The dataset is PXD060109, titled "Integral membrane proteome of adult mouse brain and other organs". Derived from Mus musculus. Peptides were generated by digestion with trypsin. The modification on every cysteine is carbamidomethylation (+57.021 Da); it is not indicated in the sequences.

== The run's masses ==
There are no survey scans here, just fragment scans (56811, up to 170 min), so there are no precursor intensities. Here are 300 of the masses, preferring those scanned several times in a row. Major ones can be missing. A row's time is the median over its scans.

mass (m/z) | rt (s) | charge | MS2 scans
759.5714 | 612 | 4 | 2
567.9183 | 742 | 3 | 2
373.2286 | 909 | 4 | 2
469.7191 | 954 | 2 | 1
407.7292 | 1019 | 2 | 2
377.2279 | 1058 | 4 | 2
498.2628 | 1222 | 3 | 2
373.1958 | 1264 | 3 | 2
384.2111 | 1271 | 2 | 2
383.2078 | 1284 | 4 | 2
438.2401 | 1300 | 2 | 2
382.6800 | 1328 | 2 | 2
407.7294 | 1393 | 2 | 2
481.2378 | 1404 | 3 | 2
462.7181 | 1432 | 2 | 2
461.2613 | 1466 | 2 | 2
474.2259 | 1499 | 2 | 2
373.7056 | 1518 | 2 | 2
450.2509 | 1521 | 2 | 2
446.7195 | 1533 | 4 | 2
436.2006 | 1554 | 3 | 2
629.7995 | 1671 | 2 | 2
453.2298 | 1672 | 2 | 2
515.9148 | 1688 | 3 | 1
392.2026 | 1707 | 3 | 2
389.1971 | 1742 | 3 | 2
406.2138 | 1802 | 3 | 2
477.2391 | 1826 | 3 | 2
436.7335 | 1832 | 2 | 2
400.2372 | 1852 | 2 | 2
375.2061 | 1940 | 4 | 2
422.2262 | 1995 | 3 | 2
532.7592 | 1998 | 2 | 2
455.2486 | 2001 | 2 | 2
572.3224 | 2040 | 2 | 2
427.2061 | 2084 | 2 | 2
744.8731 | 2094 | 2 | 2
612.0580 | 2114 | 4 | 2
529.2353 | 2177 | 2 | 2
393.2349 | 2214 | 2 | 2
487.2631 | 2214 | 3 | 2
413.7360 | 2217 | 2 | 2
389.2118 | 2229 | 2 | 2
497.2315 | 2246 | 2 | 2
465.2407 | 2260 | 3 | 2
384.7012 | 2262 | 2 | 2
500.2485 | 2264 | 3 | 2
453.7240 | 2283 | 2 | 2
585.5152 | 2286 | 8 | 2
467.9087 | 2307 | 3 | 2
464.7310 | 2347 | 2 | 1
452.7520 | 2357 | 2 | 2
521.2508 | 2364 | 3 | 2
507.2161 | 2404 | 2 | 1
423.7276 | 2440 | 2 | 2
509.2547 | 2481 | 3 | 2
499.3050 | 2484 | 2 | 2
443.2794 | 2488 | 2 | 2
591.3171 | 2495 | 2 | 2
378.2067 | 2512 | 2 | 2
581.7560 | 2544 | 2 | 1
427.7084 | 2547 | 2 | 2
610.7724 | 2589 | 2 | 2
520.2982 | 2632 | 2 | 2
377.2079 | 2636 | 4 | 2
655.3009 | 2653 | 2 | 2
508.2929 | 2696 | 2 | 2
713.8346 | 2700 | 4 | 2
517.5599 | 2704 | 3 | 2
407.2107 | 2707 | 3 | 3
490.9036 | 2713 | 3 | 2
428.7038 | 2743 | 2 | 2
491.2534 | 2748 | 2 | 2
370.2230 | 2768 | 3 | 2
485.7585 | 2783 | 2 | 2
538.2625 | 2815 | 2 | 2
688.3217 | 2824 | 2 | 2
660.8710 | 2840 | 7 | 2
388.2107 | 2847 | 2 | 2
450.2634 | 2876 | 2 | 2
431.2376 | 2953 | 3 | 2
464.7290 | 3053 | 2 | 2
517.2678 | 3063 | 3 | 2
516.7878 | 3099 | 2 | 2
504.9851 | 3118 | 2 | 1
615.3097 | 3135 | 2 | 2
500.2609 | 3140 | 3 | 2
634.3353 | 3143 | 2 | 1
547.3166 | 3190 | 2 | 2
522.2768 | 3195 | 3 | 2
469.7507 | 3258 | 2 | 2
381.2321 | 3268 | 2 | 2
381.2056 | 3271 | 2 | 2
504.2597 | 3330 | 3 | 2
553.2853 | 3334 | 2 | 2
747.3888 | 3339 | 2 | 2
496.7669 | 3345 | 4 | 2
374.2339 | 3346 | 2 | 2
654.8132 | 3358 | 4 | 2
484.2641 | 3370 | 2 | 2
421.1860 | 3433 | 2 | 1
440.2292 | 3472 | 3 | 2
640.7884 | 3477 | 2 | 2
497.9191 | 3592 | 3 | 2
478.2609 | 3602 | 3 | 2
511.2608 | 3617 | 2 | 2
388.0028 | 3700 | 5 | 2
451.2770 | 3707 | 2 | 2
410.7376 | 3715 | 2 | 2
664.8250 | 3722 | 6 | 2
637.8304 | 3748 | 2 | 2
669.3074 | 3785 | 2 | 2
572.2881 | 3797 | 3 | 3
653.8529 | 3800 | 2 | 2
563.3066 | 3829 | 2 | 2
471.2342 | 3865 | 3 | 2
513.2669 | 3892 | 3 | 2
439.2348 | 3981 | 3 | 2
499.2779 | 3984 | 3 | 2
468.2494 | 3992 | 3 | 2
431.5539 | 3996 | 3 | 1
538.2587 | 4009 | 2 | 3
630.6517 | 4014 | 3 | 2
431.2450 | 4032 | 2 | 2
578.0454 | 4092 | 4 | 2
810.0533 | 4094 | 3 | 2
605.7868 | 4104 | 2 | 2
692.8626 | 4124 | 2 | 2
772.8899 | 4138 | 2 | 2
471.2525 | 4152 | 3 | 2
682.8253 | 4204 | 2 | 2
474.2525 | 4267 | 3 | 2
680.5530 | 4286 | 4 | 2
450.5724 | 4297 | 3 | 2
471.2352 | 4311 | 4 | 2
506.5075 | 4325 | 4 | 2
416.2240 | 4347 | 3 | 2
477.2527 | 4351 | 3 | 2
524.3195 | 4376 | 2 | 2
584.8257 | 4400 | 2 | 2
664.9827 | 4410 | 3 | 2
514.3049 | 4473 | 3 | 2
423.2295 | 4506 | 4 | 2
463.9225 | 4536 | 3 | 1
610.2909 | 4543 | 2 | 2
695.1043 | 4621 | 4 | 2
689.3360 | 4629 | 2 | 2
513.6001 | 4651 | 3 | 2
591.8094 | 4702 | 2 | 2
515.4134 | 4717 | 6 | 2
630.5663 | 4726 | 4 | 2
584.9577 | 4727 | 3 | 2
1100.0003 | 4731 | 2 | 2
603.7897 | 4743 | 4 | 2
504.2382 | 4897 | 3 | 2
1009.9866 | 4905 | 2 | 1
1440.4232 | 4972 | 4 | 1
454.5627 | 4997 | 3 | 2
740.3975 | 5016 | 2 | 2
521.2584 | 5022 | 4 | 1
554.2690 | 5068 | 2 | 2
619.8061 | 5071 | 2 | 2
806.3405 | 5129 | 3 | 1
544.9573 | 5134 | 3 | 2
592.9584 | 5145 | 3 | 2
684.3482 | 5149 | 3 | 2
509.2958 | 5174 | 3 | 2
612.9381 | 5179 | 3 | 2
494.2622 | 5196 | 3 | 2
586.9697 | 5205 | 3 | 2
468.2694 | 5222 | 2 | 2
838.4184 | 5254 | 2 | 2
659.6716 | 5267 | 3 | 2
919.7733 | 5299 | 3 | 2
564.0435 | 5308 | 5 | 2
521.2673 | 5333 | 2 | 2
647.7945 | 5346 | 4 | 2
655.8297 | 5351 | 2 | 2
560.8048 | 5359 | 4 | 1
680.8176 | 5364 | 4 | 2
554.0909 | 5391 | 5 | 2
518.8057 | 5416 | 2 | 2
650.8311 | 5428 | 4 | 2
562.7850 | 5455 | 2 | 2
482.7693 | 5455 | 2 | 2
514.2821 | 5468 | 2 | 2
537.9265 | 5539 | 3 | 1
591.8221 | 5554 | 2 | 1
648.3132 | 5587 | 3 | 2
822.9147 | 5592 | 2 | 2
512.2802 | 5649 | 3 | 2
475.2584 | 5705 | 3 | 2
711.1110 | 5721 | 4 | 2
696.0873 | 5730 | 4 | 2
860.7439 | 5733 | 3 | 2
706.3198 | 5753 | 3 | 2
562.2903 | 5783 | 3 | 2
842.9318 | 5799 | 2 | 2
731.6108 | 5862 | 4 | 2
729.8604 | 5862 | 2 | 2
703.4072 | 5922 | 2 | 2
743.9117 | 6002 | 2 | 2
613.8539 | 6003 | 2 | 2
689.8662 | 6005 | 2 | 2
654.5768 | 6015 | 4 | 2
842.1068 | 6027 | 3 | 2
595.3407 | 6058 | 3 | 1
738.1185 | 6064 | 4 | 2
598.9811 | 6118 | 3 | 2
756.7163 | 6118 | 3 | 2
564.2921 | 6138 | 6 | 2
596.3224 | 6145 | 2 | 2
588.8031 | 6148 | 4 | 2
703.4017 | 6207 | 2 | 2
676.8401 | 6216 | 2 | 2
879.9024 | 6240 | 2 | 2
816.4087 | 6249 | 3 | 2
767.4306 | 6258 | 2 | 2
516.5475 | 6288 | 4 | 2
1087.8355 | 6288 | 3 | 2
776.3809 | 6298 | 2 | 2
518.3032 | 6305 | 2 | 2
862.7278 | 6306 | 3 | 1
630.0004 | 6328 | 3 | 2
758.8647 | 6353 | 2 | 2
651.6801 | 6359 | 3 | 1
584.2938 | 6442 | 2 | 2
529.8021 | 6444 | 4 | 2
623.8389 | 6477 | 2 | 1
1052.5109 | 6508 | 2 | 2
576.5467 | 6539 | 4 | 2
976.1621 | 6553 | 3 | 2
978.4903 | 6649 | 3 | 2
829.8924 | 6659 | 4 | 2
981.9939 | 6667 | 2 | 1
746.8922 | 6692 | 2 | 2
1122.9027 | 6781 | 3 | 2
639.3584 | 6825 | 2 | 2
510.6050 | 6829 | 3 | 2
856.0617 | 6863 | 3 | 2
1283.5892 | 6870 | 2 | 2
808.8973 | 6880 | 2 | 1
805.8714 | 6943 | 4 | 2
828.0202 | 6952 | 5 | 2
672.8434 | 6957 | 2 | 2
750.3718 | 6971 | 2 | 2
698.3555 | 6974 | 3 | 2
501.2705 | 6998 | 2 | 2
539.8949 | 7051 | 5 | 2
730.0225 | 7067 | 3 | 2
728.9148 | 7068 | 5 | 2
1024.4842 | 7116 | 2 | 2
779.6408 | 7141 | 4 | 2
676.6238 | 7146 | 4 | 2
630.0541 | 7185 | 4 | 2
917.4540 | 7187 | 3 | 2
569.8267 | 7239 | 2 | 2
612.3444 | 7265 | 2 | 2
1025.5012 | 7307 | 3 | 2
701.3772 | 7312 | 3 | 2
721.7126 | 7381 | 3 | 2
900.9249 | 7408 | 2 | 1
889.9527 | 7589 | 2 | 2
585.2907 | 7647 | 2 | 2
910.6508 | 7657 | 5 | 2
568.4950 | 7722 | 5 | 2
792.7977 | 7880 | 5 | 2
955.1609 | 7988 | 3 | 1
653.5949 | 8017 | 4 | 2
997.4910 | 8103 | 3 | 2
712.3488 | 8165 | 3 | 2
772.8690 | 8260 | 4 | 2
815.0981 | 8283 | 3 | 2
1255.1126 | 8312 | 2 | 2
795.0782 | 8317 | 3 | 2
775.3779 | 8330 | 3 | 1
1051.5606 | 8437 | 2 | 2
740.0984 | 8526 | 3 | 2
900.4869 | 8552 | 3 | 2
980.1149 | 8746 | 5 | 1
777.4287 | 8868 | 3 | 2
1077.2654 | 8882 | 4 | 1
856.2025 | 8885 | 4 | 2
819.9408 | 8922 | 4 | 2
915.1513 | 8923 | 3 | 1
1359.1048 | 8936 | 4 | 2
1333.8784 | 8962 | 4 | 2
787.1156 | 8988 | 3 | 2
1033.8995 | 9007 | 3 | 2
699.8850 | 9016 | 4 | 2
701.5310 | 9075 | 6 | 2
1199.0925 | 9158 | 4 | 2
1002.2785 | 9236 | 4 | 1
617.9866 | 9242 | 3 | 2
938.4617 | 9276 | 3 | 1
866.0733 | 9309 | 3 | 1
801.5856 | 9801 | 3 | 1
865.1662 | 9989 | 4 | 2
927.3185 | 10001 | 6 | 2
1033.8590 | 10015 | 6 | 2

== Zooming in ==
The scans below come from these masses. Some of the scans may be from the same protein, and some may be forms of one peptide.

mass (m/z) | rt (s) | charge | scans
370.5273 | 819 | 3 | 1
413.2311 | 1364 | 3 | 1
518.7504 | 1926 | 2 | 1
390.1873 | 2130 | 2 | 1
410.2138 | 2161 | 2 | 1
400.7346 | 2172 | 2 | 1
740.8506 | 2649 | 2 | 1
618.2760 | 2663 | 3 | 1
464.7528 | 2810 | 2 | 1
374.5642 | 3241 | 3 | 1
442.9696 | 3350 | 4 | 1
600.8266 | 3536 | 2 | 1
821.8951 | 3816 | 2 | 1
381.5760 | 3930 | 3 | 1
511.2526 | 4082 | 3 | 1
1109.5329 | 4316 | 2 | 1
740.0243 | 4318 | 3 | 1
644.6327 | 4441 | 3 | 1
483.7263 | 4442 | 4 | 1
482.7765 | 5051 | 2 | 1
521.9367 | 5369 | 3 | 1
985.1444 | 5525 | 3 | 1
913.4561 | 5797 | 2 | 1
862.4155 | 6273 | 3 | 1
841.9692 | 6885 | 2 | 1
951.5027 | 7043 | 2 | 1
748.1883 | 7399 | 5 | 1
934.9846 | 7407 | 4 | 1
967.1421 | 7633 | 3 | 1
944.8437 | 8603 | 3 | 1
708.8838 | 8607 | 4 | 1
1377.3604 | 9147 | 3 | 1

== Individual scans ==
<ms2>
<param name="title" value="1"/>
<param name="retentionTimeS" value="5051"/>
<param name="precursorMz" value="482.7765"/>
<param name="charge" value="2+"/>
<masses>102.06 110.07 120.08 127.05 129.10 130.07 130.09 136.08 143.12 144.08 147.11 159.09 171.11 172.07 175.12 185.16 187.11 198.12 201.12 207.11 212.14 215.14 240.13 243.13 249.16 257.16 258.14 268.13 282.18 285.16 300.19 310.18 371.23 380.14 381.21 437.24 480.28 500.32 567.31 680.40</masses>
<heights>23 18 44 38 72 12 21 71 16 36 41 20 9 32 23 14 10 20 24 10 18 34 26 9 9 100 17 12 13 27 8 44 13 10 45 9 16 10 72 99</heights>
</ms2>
Assignments:
- a3, 257.16
- y6, 680.40
- y5, 567.31
- y1-H2O, 129.10
- Imm-Y, 136.08
- b4-NH3, 381.21
- y1, 147.11
- int LT, 215.14
- b3, 285.16
- int TV, 201.12
- y1-NH3, 130.09
- a2, 143.12
- b3-NH3, 268.13
- y2-NH3, 187.11
- b2, 171.11
Interpretation: GINLTVYGK
Confidence: likely, 65%

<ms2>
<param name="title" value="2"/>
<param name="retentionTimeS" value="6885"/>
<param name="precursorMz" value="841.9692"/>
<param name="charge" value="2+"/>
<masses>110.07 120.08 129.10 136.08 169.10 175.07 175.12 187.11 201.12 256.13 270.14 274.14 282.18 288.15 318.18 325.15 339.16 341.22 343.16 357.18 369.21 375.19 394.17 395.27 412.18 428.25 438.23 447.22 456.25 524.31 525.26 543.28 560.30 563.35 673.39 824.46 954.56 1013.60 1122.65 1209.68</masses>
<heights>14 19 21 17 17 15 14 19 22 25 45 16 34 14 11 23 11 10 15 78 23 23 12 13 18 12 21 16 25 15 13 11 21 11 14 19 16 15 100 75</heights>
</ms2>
Assignments:
- y11, 1122.65
- b4-H2O, 357.18
- y12, 1209.68
- b3-H2O, 270.14
- int PAL, 282.18
- b5-H2O, 456.25
- int SPA, 256.13
- int SPAL, 369.21
- b4, 375.19
- int SI, 201.12
- y5, 560.30
- y1-H2O, 129.10
- y2-NH3, 187.11
- b9-H2O, 824.46
- int PA, 169.10
- y9, 954.56
- y4, 447.22
- int SVS, 274.14
- b2, 175.07
- int PALLE, 524.31
- y6, 673.39
- b3, 288.15
- int LPAL, 395.27
- y3, 318.18
- b6-H2O, 543.28
- int PALPAL, 563.35
Interpretation: SSISVSPALPALLENGK
Confidence: confident, 99%

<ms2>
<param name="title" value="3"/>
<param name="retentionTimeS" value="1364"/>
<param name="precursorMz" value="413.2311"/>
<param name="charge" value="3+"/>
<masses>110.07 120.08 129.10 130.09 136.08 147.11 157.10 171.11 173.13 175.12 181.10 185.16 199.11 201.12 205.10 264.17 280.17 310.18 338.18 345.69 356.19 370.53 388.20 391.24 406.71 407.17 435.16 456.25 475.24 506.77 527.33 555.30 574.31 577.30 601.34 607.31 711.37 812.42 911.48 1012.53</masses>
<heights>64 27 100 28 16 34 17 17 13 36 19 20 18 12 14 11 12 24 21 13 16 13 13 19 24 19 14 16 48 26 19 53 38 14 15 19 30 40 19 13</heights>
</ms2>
Assignments:
- Imm-H, 110.07
- y9 2+, 555.30
- y3, 475.24
- y6, 812.42
- y4, 574.31
- y1, 175.12
- y5, 711.37
- y8 2+, 506.77
- b3-NH3, 310.18
- y6 2+, 406.71
- y2, 338.18
- int PT-H2O, 181.10
- y7, 911.48
- int PT, 199.11
- int PT-CO, 171.11
- y7 2+, 456.25
- y5 2+, 356.19
- Imm-Y, 136.08
- y8, 1012.53
- int TV-CO, 173.13
- y9 3+, 370.53
- int TV, 201.12
Interpretation: KPTVTHVHYR
Confidence: confident, 99%

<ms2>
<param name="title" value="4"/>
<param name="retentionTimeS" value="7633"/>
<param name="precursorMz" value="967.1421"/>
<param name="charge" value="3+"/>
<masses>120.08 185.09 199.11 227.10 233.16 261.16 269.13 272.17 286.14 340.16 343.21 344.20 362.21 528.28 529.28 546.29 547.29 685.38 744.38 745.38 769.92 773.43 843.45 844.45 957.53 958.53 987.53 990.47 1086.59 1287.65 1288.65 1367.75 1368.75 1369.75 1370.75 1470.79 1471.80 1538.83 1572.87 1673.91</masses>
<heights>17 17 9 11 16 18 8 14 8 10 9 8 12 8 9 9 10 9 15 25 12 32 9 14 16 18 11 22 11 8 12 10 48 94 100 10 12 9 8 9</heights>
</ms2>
Assignments: -
Interpretation: unknown

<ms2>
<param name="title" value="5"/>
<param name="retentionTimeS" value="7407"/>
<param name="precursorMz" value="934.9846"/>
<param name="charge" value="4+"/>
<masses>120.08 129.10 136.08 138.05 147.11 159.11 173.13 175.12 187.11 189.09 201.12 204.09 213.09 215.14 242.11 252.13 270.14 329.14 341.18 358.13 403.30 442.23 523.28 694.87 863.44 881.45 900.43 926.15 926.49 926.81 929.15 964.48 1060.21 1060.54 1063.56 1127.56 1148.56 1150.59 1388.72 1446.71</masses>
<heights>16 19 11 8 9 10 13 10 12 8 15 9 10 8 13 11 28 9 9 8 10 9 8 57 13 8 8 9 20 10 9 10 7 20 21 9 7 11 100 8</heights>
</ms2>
Assignments:
- y12, 1388.72
- y12 2+, 694.87
- b3-H2O, 270.14
- y9, 1063.56
- y25 3+ 13C, 926.49
- y29 3+ 13C, 1060.54
- y1-H2O, 129.10
- int SL, 201.12
- y7, 863.44
- int SL-CO, 173.13
- int PSG, 242.11
- b2, 187.11
- y32 3+, 1150.59
- y26 3+, 964.48
- a2, 159.11
- y3, 403.30
- int DP, 213.09
- int VND, 329.14
- b4-H2O, 341.18
- y1, 147.11
- y25 3+, 926.15
- int DLVN, 442.23
- b12-H2O, 1127.56
- b18-H2O 2+, 881.45
- int LT, 215.14
- int ST, 189.09
- int NDQ, 358.13
- y9-H2O 2+, 523.28
- y29 3+, 1060.21
Interpretation: VSTASLTSVDPSGHVIDLVNDQLPDISISEEDKKK
Confidence: probable, 90%

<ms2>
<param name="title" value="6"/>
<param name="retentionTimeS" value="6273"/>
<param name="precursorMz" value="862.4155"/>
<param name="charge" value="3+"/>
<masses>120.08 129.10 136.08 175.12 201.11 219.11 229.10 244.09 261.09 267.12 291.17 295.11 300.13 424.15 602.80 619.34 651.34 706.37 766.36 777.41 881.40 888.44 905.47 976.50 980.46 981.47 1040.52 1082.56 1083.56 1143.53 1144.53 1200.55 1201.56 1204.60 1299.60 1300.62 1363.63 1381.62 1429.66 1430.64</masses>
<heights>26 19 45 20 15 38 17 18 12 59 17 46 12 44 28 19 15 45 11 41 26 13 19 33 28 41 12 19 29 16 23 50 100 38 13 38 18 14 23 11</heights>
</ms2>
Assignments:
- y8, 706.37
- y9, 777.41
- y13, 1204.60
- y11, 976.50
- y13 2+, 602.80
- Imm-F, 120.08
- y7, 619.34
- y1-H2O, 129.10
- y10, 905.47
- b2, 244.09
- b12-H2O, 1363.63
- y3, 291.17
- y10-NH3, 888.44
- int PMA, 300.13
- y21 2+, 1040.52
Interpretation: ENFDPLQHVEATPMAQASGASISGK
Confidence: probable, 90%

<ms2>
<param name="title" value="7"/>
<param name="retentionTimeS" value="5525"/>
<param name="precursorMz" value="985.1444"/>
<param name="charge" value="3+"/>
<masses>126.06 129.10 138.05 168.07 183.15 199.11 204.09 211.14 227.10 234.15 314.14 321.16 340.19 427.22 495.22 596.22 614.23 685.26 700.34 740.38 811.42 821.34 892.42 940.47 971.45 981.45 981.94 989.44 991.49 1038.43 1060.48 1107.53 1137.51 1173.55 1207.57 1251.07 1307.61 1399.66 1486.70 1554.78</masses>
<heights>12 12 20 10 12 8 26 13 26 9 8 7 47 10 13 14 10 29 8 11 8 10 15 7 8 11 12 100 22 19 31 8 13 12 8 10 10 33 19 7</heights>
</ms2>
Assignments:
- y9, 989.44
- b3, 340.19
- y13, 1399.66
- y10, 1060.48
- int PE, 227.10
- y14, 1486.70
- y9 2+, 495.22
- b2, 211.14
- a2, 183.15
- y1-H2O, 129.10
- y11, 1173.55
- b7, 740.38
- y24 2+, 1251.07
- y7, 821.34
- y25 2+, 1307.61
- int PELS, 427.22
- y2, 234.15
- b8, 811.42
- int PE-CO, 199.11
- y23 2+, 1207.57
- y13 2+, 700.34
- y21 2+, 1107.53
- int SPE, 314.14
- b9, 940.47
Interpretation: LPELSEAAEQDKGVSPELAPAAEEEESK
Confidence: confident, 99%

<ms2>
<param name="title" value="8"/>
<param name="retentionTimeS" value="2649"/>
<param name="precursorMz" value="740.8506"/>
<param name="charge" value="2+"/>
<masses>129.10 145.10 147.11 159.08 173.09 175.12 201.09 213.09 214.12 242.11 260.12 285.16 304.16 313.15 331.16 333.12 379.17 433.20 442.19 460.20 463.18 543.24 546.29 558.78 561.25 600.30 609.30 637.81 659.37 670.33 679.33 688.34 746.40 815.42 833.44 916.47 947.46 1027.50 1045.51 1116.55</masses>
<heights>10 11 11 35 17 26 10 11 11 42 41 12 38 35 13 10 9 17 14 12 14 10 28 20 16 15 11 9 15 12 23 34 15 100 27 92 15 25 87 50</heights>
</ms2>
Assignments: -
Interpretation: not identified

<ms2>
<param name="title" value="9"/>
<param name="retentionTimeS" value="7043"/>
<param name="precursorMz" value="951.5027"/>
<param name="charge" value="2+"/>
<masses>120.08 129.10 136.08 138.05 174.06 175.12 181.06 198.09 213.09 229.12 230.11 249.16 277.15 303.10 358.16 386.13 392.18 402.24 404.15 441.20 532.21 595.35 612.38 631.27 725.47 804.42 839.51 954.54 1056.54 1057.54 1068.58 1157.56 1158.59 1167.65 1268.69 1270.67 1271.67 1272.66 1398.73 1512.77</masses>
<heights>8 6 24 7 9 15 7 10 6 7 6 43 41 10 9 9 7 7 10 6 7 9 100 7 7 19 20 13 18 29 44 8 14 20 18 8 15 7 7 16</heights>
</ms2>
Assignments:
- y5, 612.38
- y9, 1068.58
- a2, 249.16
- b2, 277.15
- Imm-Y, 136.08
- y7, 839.51
- y10, 1167.65
- y14-H2O 2+, 804.42
- y11, 1268.69
- y13, 1512.77
- y1, 175.12
- y8, 954.54
- int IDE, 358.16
- y5-NH3, 595.35
- y6, 725.47
- int ID, 229.12
- y3, 402.24
- int YID, 392.18
Interpretation: LYIDETVNDNIPLNLR
Confidence: confident, 99%

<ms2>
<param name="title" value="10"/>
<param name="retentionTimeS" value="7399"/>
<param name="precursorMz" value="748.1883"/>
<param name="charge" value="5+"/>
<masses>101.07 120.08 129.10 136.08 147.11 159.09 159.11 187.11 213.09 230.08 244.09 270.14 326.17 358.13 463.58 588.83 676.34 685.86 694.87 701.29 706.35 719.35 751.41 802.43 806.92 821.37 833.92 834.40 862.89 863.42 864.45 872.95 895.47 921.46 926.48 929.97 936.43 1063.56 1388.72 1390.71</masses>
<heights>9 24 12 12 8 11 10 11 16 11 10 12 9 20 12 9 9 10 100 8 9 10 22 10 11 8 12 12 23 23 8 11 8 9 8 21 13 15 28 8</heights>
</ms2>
The same neutral mass as scan 5, at another charge and at about the same time. Recurring here: scan 5's b2, y1, y9, y12 and y12 2+.
Assignments:
- y12 2+, 694.87
- y12, 1388.72
- y13 2+, 751.41
- y16 2+, 929.97
- int NDQ, 358.13
- int DP, 213.09
- y9, 1063.56
- y1-H2O, 129.10
- b3-H2O, 270.14
- y12 3+, 463.58
- b17 2+, 833.92
- int ND, 230.08
- y15 2+, 872.95
- b2, 187.11
- y14-NH3 2+, 806.92
- y12-H2O 2+, 685.86
- int DQ, 244.09
- a2, 159.11
- int LPD, 326.17
- y10 2+, 588.83
- Imm-Q, 101.07
- y16-NH3 2+, 921.46
- y1, 147.11
Interpretation: VSTASLTSVDPSGHVIDLVNDQLPDISISEEDKKK
Confidence: probable, 90%

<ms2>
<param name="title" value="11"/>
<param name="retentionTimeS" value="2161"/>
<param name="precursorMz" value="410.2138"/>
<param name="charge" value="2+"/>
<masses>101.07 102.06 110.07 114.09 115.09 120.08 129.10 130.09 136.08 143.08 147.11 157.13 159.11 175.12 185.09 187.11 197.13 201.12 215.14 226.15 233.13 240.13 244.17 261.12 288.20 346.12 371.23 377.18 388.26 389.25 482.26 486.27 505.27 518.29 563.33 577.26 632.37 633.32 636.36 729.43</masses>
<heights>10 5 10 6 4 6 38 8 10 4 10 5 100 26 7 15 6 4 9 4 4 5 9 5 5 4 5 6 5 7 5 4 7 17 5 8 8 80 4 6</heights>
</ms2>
Assignments:
- a2, 159.11
- y5, 633.32
- y1, 175.12
- y4, 518.29
- b2, 187.11
- int TL, 215.14
- y3, 389.25
- int TL-H2O, 197.13
- y2, 288.20
- Imm-E, 102.06
- int DET, 346.12
Interpretation: SVDETLR
Confidence: probable, 85%

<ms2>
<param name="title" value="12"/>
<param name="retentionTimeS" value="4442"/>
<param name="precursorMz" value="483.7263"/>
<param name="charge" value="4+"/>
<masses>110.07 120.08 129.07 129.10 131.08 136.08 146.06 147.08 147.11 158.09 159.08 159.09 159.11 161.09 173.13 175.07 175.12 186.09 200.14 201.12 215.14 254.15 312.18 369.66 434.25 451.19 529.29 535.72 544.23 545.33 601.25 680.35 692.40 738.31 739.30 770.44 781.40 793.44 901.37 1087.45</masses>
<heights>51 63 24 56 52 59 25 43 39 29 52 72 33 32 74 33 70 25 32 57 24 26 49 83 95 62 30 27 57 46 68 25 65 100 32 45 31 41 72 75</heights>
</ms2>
Assignments:
- y5, 738.31
- y5 2+, 369.66
- y7, 1087.45
- int SI-CO, 173.13
- y6, 901.37
- Imm-W, 159.09
- y1, 175.12
- y4, 601.25
- y6 2+, 451.19
- Imm-Y, 136.08
- y7 2+, 544.23
- int SI, 201.12
- b2, 159.08
- a2, 131.08
- Imm-H, 110.07
- y2, 312.18
- int SS-CO, 147.08
- int SS, 175.07
- y1-NH3, 158.09
- y7-NH3 2+, 535.72
- b3-H2O, 254.15
- int AN, 186.09
- int IT, 215.14
Interpretation: ASITSSANIWYHCEHR
Confidence: probable, 90%

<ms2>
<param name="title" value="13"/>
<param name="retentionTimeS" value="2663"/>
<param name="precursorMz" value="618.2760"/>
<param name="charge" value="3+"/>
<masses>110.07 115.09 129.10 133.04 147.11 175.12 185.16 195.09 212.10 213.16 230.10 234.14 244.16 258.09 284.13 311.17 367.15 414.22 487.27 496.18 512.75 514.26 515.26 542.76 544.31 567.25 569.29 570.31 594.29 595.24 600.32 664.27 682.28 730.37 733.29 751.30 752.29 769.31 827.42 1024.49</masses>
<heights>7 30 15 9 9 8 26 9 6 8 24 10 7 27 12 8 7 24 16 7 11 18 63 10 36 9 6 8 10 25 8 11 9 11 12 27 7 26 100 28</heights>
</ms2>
Assignments:
- y8, 827.42
- y5, 544.31
- int PC, 258.09
- b8-H2O, 751.30
- b8, 769.31
- b6, 595.24
- int PC-CO, 230.10
- y8 2+, 414.22
- y1-H2O, 129.10
- int PGE, 284.13
- y7, 730.37
- b7-H2O, 664.27
- y2, 234.14
- int PGEPNV, 594.29
- y10 2+, 542.76
- y1, 147.11
- Imm-C(cam), 133.04
- b7, 682.28
- b2, 195.09
- a6, 567.25
- int PNV, 311.17
- Imm-H, 110.07
- b15-NH3 2+, 752.29
- b5, 496.18
- int PN, 212.10
Interpretation: GHEDGVSSPCPGEPNVSK
Confidence: confident, 99%

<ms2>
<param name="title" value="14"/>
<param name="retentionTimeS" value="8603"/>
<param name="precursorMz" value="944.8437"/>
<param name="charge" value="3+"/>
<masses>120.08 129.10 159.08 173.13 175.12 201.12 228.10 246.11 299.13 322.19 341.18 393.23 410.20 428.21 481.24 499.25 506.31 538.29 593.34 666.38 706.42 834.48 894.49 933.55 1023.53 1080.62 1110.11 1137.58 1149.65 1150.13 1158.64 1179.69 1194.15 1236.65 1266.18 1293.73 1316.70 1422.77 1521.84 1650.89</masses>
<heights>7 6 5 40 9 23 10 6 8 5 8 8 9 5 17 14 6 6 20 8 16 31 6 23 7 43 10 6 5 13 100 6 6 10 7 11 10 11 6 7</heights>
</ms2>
Assignments:
- y20 2+, 1158.64
- y9, 1080.62
- a2, 173.13
- y7, 834.48
- b2, 201.12
- y8, 933.55
- y5, 593.34
- y6, 706.42
- b6-H2O, 499.25
- y20-NH3 2+, 1150.13
- y12, 1422.77
- y11, 1293.73
- y19 2+, 1110.11
- int TGS-H2O, 228.10
- y24 2+, 1316.70
- y1, 175.12
- int PPLTEK, 666.38
- b4-H2O, 341.18
- y3, 393.23
- y14, 1650.89
- Imm-F, 120.08
- y23 2+, 1266.18
- y4, 506.31
- y21 2+, 1194.15
- y10, 1179.69
- int PPLTE, 538.29
- y13, 1521.84
- int TGS, 246.11
- b5-H2O, 428.21
- y2, 322.19
- int TG, 159.08
Interpretation: SLTGSAPPLTEKEVENVFVQLSLAFR
Confidence: confident, 99%

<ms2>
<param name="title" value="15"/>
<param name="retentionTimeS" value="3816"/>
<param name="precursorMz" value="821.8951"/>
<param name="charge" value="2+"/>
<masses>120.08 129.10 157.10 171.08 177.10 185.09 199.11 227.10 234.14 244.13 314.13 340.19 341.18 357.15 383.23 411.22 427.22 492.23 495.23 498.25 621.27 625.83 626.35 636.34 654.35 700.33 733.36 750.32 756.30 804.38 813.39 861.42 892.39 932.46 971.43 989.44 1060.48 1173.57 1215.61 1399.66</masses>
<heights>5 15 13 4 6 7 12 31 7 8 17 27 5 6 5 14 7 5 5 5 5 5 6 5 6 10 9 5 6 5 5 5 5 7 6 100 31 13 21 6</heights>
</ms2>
Relative to scan 7, the neutral mass is about 1310.64 Da lighter. The peaks in common include scan 7's y2, y9, y9 2+, y10, y11, y13 and y13 2+.
Assignments:
- y9, 989.44
- y10, 1060.48
- int PE, 227.10
- int PEL, 340.19
- int SPE, 314.13
- a2, 129.10
- int PELA, 411.22
- y11, 1173.57
- b2, 157.10
- int PE-CO, 199.11
- y13 2+, 700.33
- b3, 244.13
- int SP, 185.09
- y2, 234.14
- b7, 654.35
- y9-H2O, 971.43
- a7, 626.35
- y13, 1399.66
- y5, 621.27
- y4, 492.23
- b4, 341.18
- b7-H2O, 636.34
- y9 2+, 495.23
- y6, 750.32
- y8, 892.39
- precursor-NH3 2+, 813.39
Interpretation: GVSPELAPAAEEEESK
Confidence: confident, 99%

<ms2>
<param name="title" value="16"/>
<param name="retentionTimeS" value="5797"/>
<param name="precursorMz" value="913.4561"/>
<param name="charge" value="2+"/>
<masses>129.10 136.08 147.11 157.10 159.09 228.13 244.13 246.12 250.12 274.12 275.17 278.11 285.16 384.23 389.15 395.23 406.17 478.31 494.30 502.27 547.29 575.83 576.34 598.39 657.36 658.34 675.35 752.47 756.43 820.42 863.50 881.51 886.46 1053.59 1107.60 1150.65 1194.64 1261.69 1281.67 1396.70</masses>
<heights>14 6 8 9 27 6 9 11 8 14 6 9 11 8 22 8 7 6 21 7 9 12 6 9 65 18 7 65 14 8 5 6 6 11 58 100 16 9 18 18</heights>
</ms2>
Assignments:
- y7, 752.47
- y10, 1107.60
- Imm-W, 159.09
- int SWD, 389.15
- y12, 1281.67
- y13, 1396.70
- y11, 1194.64
- a2, 129.10
- b2, 157.10
- b3, 244.13
- y5, 598.39
- y1, 147.11
- y8, 881.51
- y2, 275.17
- y8-H2O, 863.50
Interpretation: GVSWDSSPEEPGPLLQK
Confidence: confident, 99%

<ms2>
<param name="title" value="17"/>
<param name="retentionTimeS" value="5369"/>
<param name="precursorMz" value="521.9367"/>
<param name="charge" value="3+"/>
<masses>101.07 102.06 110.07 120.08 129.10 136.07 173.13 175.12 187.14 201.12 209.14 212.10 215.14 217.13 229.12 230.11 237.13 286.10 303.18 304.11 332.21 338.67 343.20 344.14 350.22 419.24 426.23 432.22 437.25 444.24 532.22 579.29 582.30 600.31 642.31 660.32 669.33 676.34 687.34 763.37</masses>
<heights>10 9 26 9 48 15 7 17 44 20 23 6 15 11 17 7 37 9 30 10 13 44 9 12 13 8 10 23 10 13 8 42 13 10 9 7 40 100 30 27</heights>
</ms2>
Assignments: -
Interpretation: unassigned

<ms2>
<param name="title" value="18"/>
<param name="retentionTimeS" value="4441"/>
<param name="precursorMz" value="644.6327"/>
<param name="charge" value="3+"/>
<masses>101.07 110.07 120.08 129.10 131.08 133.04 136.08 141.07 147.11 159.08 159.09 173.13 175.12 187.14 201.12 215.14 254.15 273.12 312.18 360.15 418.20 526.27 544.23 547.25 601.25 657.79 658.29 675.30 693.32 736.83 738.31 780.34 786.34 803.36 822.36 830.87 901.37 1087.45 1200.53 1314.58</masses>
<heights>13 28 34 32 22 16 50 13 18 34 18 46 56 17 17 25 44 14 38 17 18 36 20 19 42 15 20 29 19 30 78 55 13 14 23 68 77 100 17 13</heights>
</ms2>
The same neutral mass as scan 12, in a different charge state and at about the same time. Shared peaks include scan 12's b2, y1, y2, y4, y5, y6, y7 and y7 2+.
Assignments:
- y7, 1087.45
- y5, 738.31
- y6, 901.37
- y13 2+, 830.87
- y1, 175.12
- y12 2+, 780.34
- Imm-Y, 136.08
- int SI-CO, 173.13
- b3-H2O, 254.15
- y4, 601.25
- y2, 312.18
- b2, 159.08
- y11 2+, 736.83
- Imm-H, 110.07
- int IT, 215.14
- y13-NH3 2+, 822.36
- a2, 131.08
- y9 2+ 13C, 658.29
- y7 2+, 544.23
- y10 2+, 693.32
- Imm-W, 159.09
- int IT-CO, 187.14
- int SI, 201.12
- int SSAN, 360.15
- y8, 1200.53
- Imm-C(cam), 133.04
- y9 2+, 657.79
- int SAN, 273.12
- b2-H2O, 141.07
- y9, 1314.58
Interpretation: ASITSSANIWYHCEHR
Confidence: confident, 99%

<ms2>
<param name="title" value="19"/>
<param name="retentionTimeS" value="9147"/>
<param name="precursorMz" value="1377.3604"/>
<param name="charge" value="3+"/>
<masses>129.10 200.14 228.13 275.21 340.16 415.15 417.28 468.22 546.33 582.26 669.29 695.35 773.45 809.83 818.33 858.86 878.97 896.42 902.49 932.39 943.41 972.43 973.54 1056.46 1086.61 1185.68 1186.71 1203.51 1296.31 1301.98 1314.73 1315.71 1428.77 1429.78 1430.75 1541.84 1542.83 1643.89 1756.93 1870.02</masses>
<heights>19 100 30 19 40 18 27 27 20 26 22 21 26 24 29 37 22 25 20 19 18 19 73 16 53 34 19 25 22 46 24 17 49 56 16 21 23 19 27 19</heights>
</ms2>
Assignments:
- a2, 200.14
- y9, 973.54
- y13 13C, 1429.78
- y10, 1086.61
- y13, 1428.77
- int PGGQ, 340.16
- y11, 1185.68
- b2, 228.13
- y4, 417.28
- int PGGQQ, 468.22
- y16, 1756.93
- int PGGQQN, 582.26
- y7, 773.45
- b9, 896.42
- y12, 1314.73
- y16 2+, 878.97
- y14, 1541.84
- b7, 695.35
- y5, 546.33
- y8, 902.49
- y17, 1870.02
- y1-H2O, 129.10
- y2, 275.21
Interpretation: NLPGGQQNSSWNFSEDTVVSILNTINEVIAENLEAAKK
Confidence: probable, 90%

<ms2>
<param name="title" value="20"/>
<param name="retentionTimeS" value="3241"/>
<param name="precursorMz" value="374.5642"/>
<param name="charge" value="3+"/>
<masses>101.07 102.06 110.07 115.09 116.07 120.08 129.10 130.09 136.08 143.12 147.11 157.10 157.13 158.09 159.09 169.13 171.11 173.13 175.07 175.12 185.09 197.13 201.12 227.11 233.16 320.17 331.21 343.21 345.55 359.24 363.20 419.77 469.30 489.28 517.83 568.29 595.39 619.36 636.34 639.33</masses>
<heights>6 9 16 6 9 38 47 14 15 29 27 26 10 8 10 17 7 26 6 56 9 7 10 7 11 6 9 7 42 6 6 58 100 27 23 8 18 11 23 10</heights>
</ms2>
Assignments:
- y8 2+, 469.30
- y7 2+, 419.77
- y1, 175.12
- y9 3+, 345.55
- a2, 157.10
- y9 2+, 517.83
- y5, 595.39
- b2, 185.09
- y1-NH3, 158.09
- int VSR, 343.21
Interpretation: SPVSRPPLIR
Confidence: confident, 99%

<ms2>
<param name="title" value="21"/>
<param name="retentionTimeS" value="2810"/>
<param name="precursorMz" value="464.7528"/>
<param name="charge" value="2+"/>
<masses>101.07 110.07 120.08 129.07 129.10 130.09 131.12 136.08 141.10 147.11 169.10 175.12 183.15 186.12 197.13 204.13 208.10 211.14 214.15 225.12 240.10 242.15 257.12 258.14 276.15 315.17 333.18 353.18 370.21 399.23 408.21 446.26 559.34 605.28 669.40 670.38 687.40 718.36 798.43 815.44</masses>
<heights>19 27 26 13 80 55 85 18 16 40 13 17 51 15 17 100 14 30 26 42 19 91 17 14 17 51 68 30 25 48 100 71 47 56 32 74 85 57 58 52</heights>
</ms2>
Assignments:
- y7 2+, 408.21
- y1-H2O, 129.10
- y6, 718.36
- y5, 605.28
- y1-NH3, 130.09
- a2, 183.15
- y1, 147.11
- b2, 211.14
- y2, 276.15
- y2-H2O, 258.14
Interpretation: LPLAEEEK
Confidence: confident, 99%
Likely co-fragmented peptide: IQQIIEGK/2 at m/z 464.78, with y2 204.13, b2 242.15, y3 333.18, b3 370.21, y4 446.26, y5 559.34, y6 687.40

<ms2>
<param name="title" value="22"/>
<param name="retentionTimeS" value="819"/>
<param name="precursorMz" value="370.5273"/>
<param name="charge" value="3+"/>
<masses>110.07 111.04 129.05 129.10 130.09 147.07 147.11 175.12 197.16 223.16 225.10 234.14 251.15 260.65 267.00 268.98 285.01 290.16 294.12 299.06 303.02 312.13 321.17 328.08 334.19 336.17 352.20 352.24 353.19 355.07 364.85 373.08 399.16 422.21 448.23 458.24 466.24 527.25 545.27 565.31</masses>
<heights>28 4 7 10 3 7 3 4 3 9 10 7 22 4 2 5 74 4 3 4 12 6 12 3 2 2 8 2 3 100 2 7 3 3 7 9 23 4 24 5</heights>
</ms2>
Assignments:
- Imm-H, 110.07
- y5, 545.27
- b4, 466.24
- b2, 251.15
- y1-H2O, 129.10
- a2, 223.16
- y4, 458.24
- b3, 352.20
- b4-H2O, 448.23
- y2, 234.14
- int SSH, 312.13
- b5, 565.31
- y5-H2O, 527.25
- y1, 147.11
- int SSH-H2O, 294.12
- int SSHS, 399.16
- y1-NH3, 130.09
- y3-H2O, 353.19
- b3-H2O, 334.19
- precursor-NH3 3+, 364.85
Interpretation: HLTNVSSHSK
Confidence: confident, 99%

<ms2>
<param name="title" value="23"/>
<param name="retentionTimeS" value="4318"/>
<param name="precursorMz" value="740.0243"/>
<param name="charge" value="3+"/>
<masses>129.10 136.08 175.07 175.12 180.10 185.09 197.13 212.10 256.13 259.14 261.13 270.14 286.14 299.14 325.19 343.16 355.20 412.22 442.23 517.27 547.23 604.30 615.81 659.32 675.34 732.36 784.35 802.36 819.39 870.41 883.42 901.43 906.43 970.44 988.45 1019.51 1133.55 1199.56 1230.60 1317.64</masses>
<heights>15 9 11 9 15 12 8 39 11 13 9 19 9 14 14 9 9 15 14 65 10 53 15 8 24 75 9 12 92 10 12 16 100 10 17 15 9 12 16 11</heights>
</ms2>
Assignments:
- y10, 906.43
- y9, 819.39
- y8, 732.36
- y5, 517.27
- y6, 604.30
- int PN, 212.10
- y7, 675.34
- b3-H2O, 270.14
- b11, 988.45
- b10, 901.43
- y13, 1230.60
- y11, 1019.51
- y13 2+, 615.81
- int SPNL, 412.22
- int PSAVS, 442.23
- int SPN, 299.14
- int PNL, 325.19
- y5 2+, 259.14
- b13, 1199.56
- int SP, 185.09
- b9, 802.36
- b10-H2O, 883.42
- y14, 1317.64
- b2, 175.07
- int PSA, 256.13
- b11-H2O, 970.44
- b6, 547.23
- int LGD, 286.14
- int SPSA, 343.16
- y1, 175.12
- int PSAV, 355.20
- b9-H2O, 784.35
- y12, 1133.55
- y14 2+, 659.32
Interpretation: SSLGDSPSAVSPNLSSGASPASSR
Confidence: confident, 99%

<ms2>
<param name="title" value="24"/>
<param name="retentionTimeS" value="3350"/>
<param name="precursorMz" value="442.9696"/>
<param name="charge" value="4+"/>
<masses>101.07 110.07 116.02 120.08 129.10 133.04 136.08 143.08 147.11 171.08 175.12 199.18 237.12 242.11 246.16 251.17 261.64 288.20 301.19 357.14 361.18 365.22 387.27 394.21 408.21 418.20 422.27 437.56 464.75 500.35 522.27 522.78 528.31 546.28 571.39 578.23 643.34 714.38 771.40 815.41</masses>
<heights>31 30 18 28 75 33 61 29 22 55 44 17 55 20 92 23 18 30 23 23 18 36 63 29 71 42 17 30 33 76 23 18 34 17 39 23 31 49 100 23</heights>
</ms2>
Assignments:
- y2, 246.16
- b8 2+, 408.21
- Imm-Y, 136.08
- y1, 175.12
- y4, 418.20
- Imm-C(cam), 133.04
- b9 2+, 464.75
- Imm-H, 110.07
- y5, 578.23
- b8, 815.41
- y3, 361.18
- a2, 199.18
- b10 2+, 546.28
Interpretation: LIHEGGAHIYVCGDAR at M+1
Confidence: probable, 90%

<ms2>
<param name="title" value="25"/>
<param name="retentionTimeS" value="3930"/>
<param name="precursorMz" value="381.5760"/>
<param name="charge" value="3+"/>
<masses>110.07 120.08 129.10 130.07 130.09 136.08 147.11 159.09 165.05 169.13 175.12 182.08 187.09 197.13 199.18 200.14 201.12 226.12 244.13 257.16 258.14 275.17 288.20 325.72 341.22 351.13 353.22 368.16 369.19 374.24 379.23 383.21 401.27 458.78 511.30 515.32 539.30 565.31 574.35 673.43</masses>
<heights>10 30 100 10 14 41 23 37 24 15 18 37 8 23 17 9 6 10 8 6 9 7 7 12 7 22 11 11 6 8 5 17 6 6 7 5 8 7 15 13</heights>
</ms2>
Assignments:
- y1-H2O, 129.10
- y1, 147.11
- a2, 199.18
- y5, 574.35
- y1-NH3, 130.09
- y6, 673.43
- y2-NH3, 258.14
- y3, 374.24
- y2, 275.17
- y7 2+, 401.27
- y2-H2O, 257.16
- y8 2+, 458.78
- y9 2+, 515.32
Interpretation: LLDKVSIVQK
Confidence: confident, 99%

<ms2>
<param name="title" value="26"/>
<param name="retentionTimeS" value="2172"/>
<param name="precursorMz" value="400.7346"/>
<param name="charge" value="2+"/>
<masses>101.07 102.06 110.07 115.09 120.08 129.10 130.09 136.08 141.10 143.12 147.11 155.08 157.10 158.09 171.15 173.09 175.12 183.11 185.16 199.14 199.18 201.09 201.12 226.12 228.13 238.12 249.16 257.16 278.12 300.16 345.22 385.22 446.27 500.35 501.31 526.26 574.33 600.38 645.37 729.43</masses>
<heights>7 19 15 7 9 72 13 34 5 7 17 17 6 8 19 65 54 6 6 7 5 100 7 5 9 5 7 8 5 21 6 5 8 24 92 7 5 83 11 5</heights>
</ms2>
Assignments:
- b2, 201.09
- y5, 501.31
- y6, 600.38
- int VG-CO, 129.10
- a2, 173.09
- y1, 175.12
- b3, 300.16
- Imm-E, 102.06
- int VV-CO, 171.15
- int VGA, 228.13
- y2-NH3, 257.16
- y1-NH3, 158.09
- int VV, 199.14
- int VG, 157.10
- y3, 345.22
- y4-NH3, 385.22
- y7, 729.43
Interpretation: AEVVGAVR
Confidence: confident, 99%

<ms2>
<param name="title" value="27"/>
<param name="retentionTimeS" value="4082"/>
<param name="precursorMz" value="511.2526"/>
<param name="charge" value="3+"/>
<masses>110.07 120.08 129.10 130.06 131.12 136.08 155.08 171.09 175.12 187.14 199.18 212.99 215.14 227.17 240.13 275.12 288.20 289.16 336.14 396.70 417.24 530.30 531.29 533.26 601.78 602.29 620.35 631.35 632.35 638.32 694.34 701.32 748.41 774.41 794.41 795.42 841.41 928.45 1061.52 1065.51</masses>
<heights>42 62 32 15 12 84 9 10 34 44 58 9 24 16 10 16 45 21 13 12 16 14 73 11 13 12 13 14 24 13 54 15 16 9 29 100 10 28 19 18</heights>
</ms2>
Assignments: -
Interpretation: unknown

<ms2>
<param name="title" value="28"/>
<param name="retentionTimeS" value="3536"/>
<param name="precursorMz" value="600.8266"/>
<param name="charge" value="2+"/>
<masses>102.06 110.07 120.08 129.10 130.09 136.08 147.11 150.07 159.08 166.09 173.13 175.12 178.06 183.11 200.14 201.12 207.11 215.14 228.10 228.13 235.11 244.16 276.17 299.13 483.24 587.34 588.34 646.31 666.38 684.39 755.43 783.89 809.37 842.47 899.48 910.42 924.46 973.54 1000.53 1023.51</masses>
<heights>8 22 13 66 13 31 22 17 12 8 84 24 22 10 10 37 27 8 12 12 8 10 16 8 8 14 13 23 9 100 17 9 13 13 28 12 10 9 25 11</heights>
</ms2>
Assignments:
- y6, 684.39
- a2, 173.13
- y1-H2O, 129.10
- b2, 201.12
- y9, 899.48
- y10, 1000.53
- y1, 147.11
- y7, 755.43
- y5, 587.34
- y8, 842.47
- y1-NH3, 130.09
- int TG, 159.08
- b2-H2O, 183.11
- y6-H2O, 666.38
- Imm-E, 102.06
- int LT, 215.14
Interpretation: SLTGSAPPLTEK
Confidence: confident, 99%

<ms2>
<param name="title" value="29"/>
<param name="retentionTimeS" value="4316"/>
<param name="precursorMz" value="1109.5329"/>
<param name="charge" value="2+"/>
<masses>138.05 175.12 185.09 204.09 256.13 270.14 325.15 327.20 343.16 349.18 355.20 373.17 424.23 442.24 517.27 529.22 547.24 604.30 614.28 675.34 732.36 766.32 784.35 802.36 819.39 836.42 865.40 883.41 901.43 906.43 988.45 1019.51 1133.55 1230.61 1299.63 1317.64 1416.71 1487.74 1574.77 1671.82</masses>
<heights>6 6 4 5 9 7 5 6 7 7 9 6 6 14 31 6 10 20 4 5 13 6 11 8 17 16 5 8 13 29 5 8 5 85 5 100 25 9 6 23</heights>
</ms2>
The same neutral mass as scan 23, in a different charge state and at about the same time. Shared peaks include scan 23's y7, y8, y9, y10, y11, y12, y13 and y14.
Assignments:
- y14, 1317.64
- y13, 1230.61
- y5, 517.27
- y10, 906.43
- y15, 1416.71
- y18, 1671.82
- y6, 604.30
- y9, 819.39
- y18 2+, 836.42
- b10, 901.43
- y8, 732.36
- b9-H2O, 784.35
- b6, 547.24
- y16, 1487.74
- int PSA, 256.13
- int PSAV, 355.20
- b9, 802.36
- b10-H2O, 883.41
- y11, 1019.51
- b3-H2O, 270.14
- y3, 349.18
- int SPSA, 343.16
- y17, 1574.77
- int SLGD, 373.17
- b6-H2O, 529.22
- y1, 175.12
- y14-H2O, 1299.63
- y12, 1133.55
- y7, 675.34
- int SP, 185.09
Interpretation: SSLGDSPSAVSPNLSSGASPASSR
Confidence: confident, 99%

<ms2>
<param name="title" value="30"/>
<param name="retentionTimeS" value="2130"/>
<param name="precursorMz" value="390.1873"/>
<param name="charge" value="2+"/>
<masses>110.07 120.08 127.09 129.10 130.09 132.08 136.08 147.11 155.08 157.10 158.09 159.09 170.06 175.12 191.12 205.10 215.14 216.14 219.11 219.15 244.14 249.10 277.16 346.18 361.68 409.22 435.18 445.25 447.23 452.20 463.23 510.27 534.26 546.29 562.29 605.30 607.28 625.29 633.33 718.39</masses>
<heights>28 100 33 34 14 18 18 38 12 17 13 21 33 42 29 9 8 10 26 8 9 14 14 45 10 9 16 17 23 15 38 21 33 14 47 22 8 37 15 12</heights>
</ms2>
Assignments:
- Imm-F, 120.08
- y1, 175.12
- y5, 625.29
- a2, 127.09
- y4, 510.27
- y1-NH3, 158.09
- b2, 155.08
- y6 2+, 361.68
- y3, 409.22
- y5-H2O, 607.28
Interpretation: GPDTSFR
Confidence: confident, 99%
Likely co-fragmented peptide: WQHLASGGSAR/3 at m/z 390.53, with y5 447.23, b3 452.20, y6 534.26, y7 605.30, y8 718.39

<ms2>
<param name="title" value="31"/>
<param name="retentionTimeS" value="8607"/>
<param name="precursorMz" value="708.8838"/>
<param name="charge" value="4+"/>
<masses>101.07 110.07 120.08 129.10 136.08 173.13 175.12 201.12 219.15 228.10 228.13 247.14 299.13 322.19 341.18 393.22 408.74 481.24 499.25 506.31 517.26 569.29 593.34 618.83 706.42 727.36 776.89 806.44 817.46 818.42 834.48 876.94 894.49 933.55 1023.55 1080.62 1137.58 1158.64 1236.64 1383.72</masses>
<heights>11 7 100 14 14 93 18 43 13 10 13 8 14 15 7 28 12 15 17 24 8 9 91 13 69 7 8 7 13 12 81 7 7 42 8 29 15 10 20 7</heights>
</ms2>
The same neutral mass as scan 14, in a different charge state and at about the same time. Shared peaks include scan 14's y3, y4, y5, y6, y7, y8, y9 and y20 2+.
Assignments:
- Imm-F, 120.08
- a2, 173.13
- y5, 593.34
- y7, 834.48
- y6, 706.42
- b2, 201.12
- y8, 933.55
- y9, 1080.62
- y3, 393.22
- y4, 506.31
- y1, 175.12
- b6-H2O, 499.25
- y2, 322.19
- y7-NH3, 817.46
- int VF-CO, 219.15
- int VQ, 228.13
- b16-H2O 2+, 818.42
- y7-H2O 2+, 408.74
- Imm-Q, 101.07
- y20 2+, 1158.64
- int VF, 247.14
- b6, 517.26
- b9-H2O, 806.44
- b4-H2O, 341.18
Interpretation: SLTGSAPPLTEKEVENVFVQLSLAFR
Confidence: probable, 90%

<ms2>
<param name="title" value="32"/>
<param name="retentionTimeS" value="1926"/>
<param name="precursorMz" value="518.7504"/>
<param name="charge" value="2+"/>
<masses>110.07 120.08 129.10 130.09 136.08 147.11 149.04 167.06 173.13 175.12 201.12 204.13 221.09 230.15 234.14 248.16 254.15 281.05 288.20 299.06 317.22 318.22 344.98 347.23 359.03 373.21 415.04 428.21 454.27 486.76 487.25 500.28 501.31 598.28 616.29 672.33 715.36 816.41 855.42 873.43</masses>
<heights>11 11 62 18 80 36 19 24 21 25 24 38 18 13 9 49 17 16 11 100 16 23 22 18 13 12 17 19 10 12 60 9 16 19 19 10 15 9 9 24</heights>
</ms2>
Assignments:
- Imm-Y, 136.08
- y1-H2O, 129.10
- y4, 487.25
- y1, 147.11
- y8, 873.43
- y8-H2O 2+, 428.21
- y5-H2O, 598.28
- y5, 616.29
- y1-NH3, 130.09
- b2, 221.09
- y6, 715.36
- y7, 816.41
- y8-H2O, 855.42
Interpretation: YGTVEPQDK
Confidence: confident, 99%

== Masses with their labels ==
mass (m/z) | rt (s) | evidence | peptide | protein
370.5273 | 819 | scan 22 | HLTNVSSHSK | Arhgap10
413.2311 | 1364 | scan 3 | KPTVTHVHYR | Lpgat1
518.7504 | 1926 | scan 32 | YGTVEPQDK | Vps18
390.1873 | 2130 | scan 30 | GPDTSFR | Fndc3a
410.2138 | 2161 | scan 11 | SVDETLR | Prdx4
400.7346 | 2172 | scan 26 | AEVVGAVR | Irag1
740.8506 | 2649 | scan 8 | unassigned | -
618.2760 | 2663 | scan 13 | GHEDGVSSPCPGEPNVSK | Irag1
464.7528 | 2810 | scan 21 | LPLAEEEK | Irag1
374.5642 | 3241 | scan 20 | SPVSRPPLIR | Irag1
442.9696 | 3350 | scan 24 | LIHEGGAHIYVCGDAR at M+1 | -
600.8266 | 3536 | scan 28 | SLTGSAPPLTEK | Irag1
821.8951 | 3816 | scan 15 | GVSPELAPAAEEEESK | Irag1
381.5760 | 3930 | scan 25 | LLDKVSIVQK | Mia2
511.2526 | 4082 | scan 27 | unassigned | -
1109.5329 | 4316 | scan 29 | SSLGDSPSAVSPNLSSGASPASSR | Irag1
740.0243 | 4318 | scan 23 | SSLGDSPSAVSPNLSSGASPASSR | Irag1
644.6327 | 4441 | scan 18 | ASITSSANIWYHCEHR | Irag1
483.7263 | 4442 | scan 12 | ASITSSANIWYHCEHR | Irag1
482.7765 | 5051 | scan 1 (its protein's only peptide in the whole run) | GINLTVYGK (uncertain) | Efhc1, if the peptide is right (rests on one peptide)
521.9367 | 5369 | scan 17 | unassigned | -
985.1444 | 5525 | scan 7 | LPELSEAAEQDKGVSPELAPAAEEEESK | Irag1
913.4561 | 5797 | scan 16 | GVSWDSSPEEPGPLLQK | Irag1
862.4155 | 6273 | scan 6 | ENFDPLQHVEATPMAQASGASISGK | Irag1
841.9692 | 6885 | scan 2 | SSISVSPALPALLENGK | Irag1
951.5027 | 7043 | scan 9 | LYIDETVNDNIPLNLR | Fgb
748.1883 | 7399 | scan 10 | VSTASLTSVDPSGHVIDLVNDQLPDISISEEDKKK | Irag1
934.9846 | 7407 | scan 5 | VSTASLTSVDPSGHVIDLVNDQLPDISISEEDKKK | Irag1
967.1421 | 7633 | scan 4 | unassigned | -
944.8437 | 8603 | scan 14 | SLTGSAPPLTEKEVENVFVQLSLAFR | Irag1
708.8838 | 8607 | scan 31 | SLTGSAPPLTEKEVENVFVQLSLAFR | Irag1
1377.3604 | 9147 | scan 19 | NLPGGQQNSSWNFSEDTVVSILNTINEVIAENLEAAKK | Ctnnd1

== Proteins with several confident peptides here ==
- Scans 2, 5, 6, 7, 10, 12, 13, 14, 15, 16, 18, 20, 21, 23, 26, 28, 29 and 31: 14 peptides of Inositol 1,4,5-triphosphate receptor associated 1 (Irag1, Q9WUX5). These scans cover residues 112-146, 171-194, 225-242, 279-303, 370-396, 401-408, 457-484, 506-531, 564-579, 603-610 and 719-735 of its 899 residues.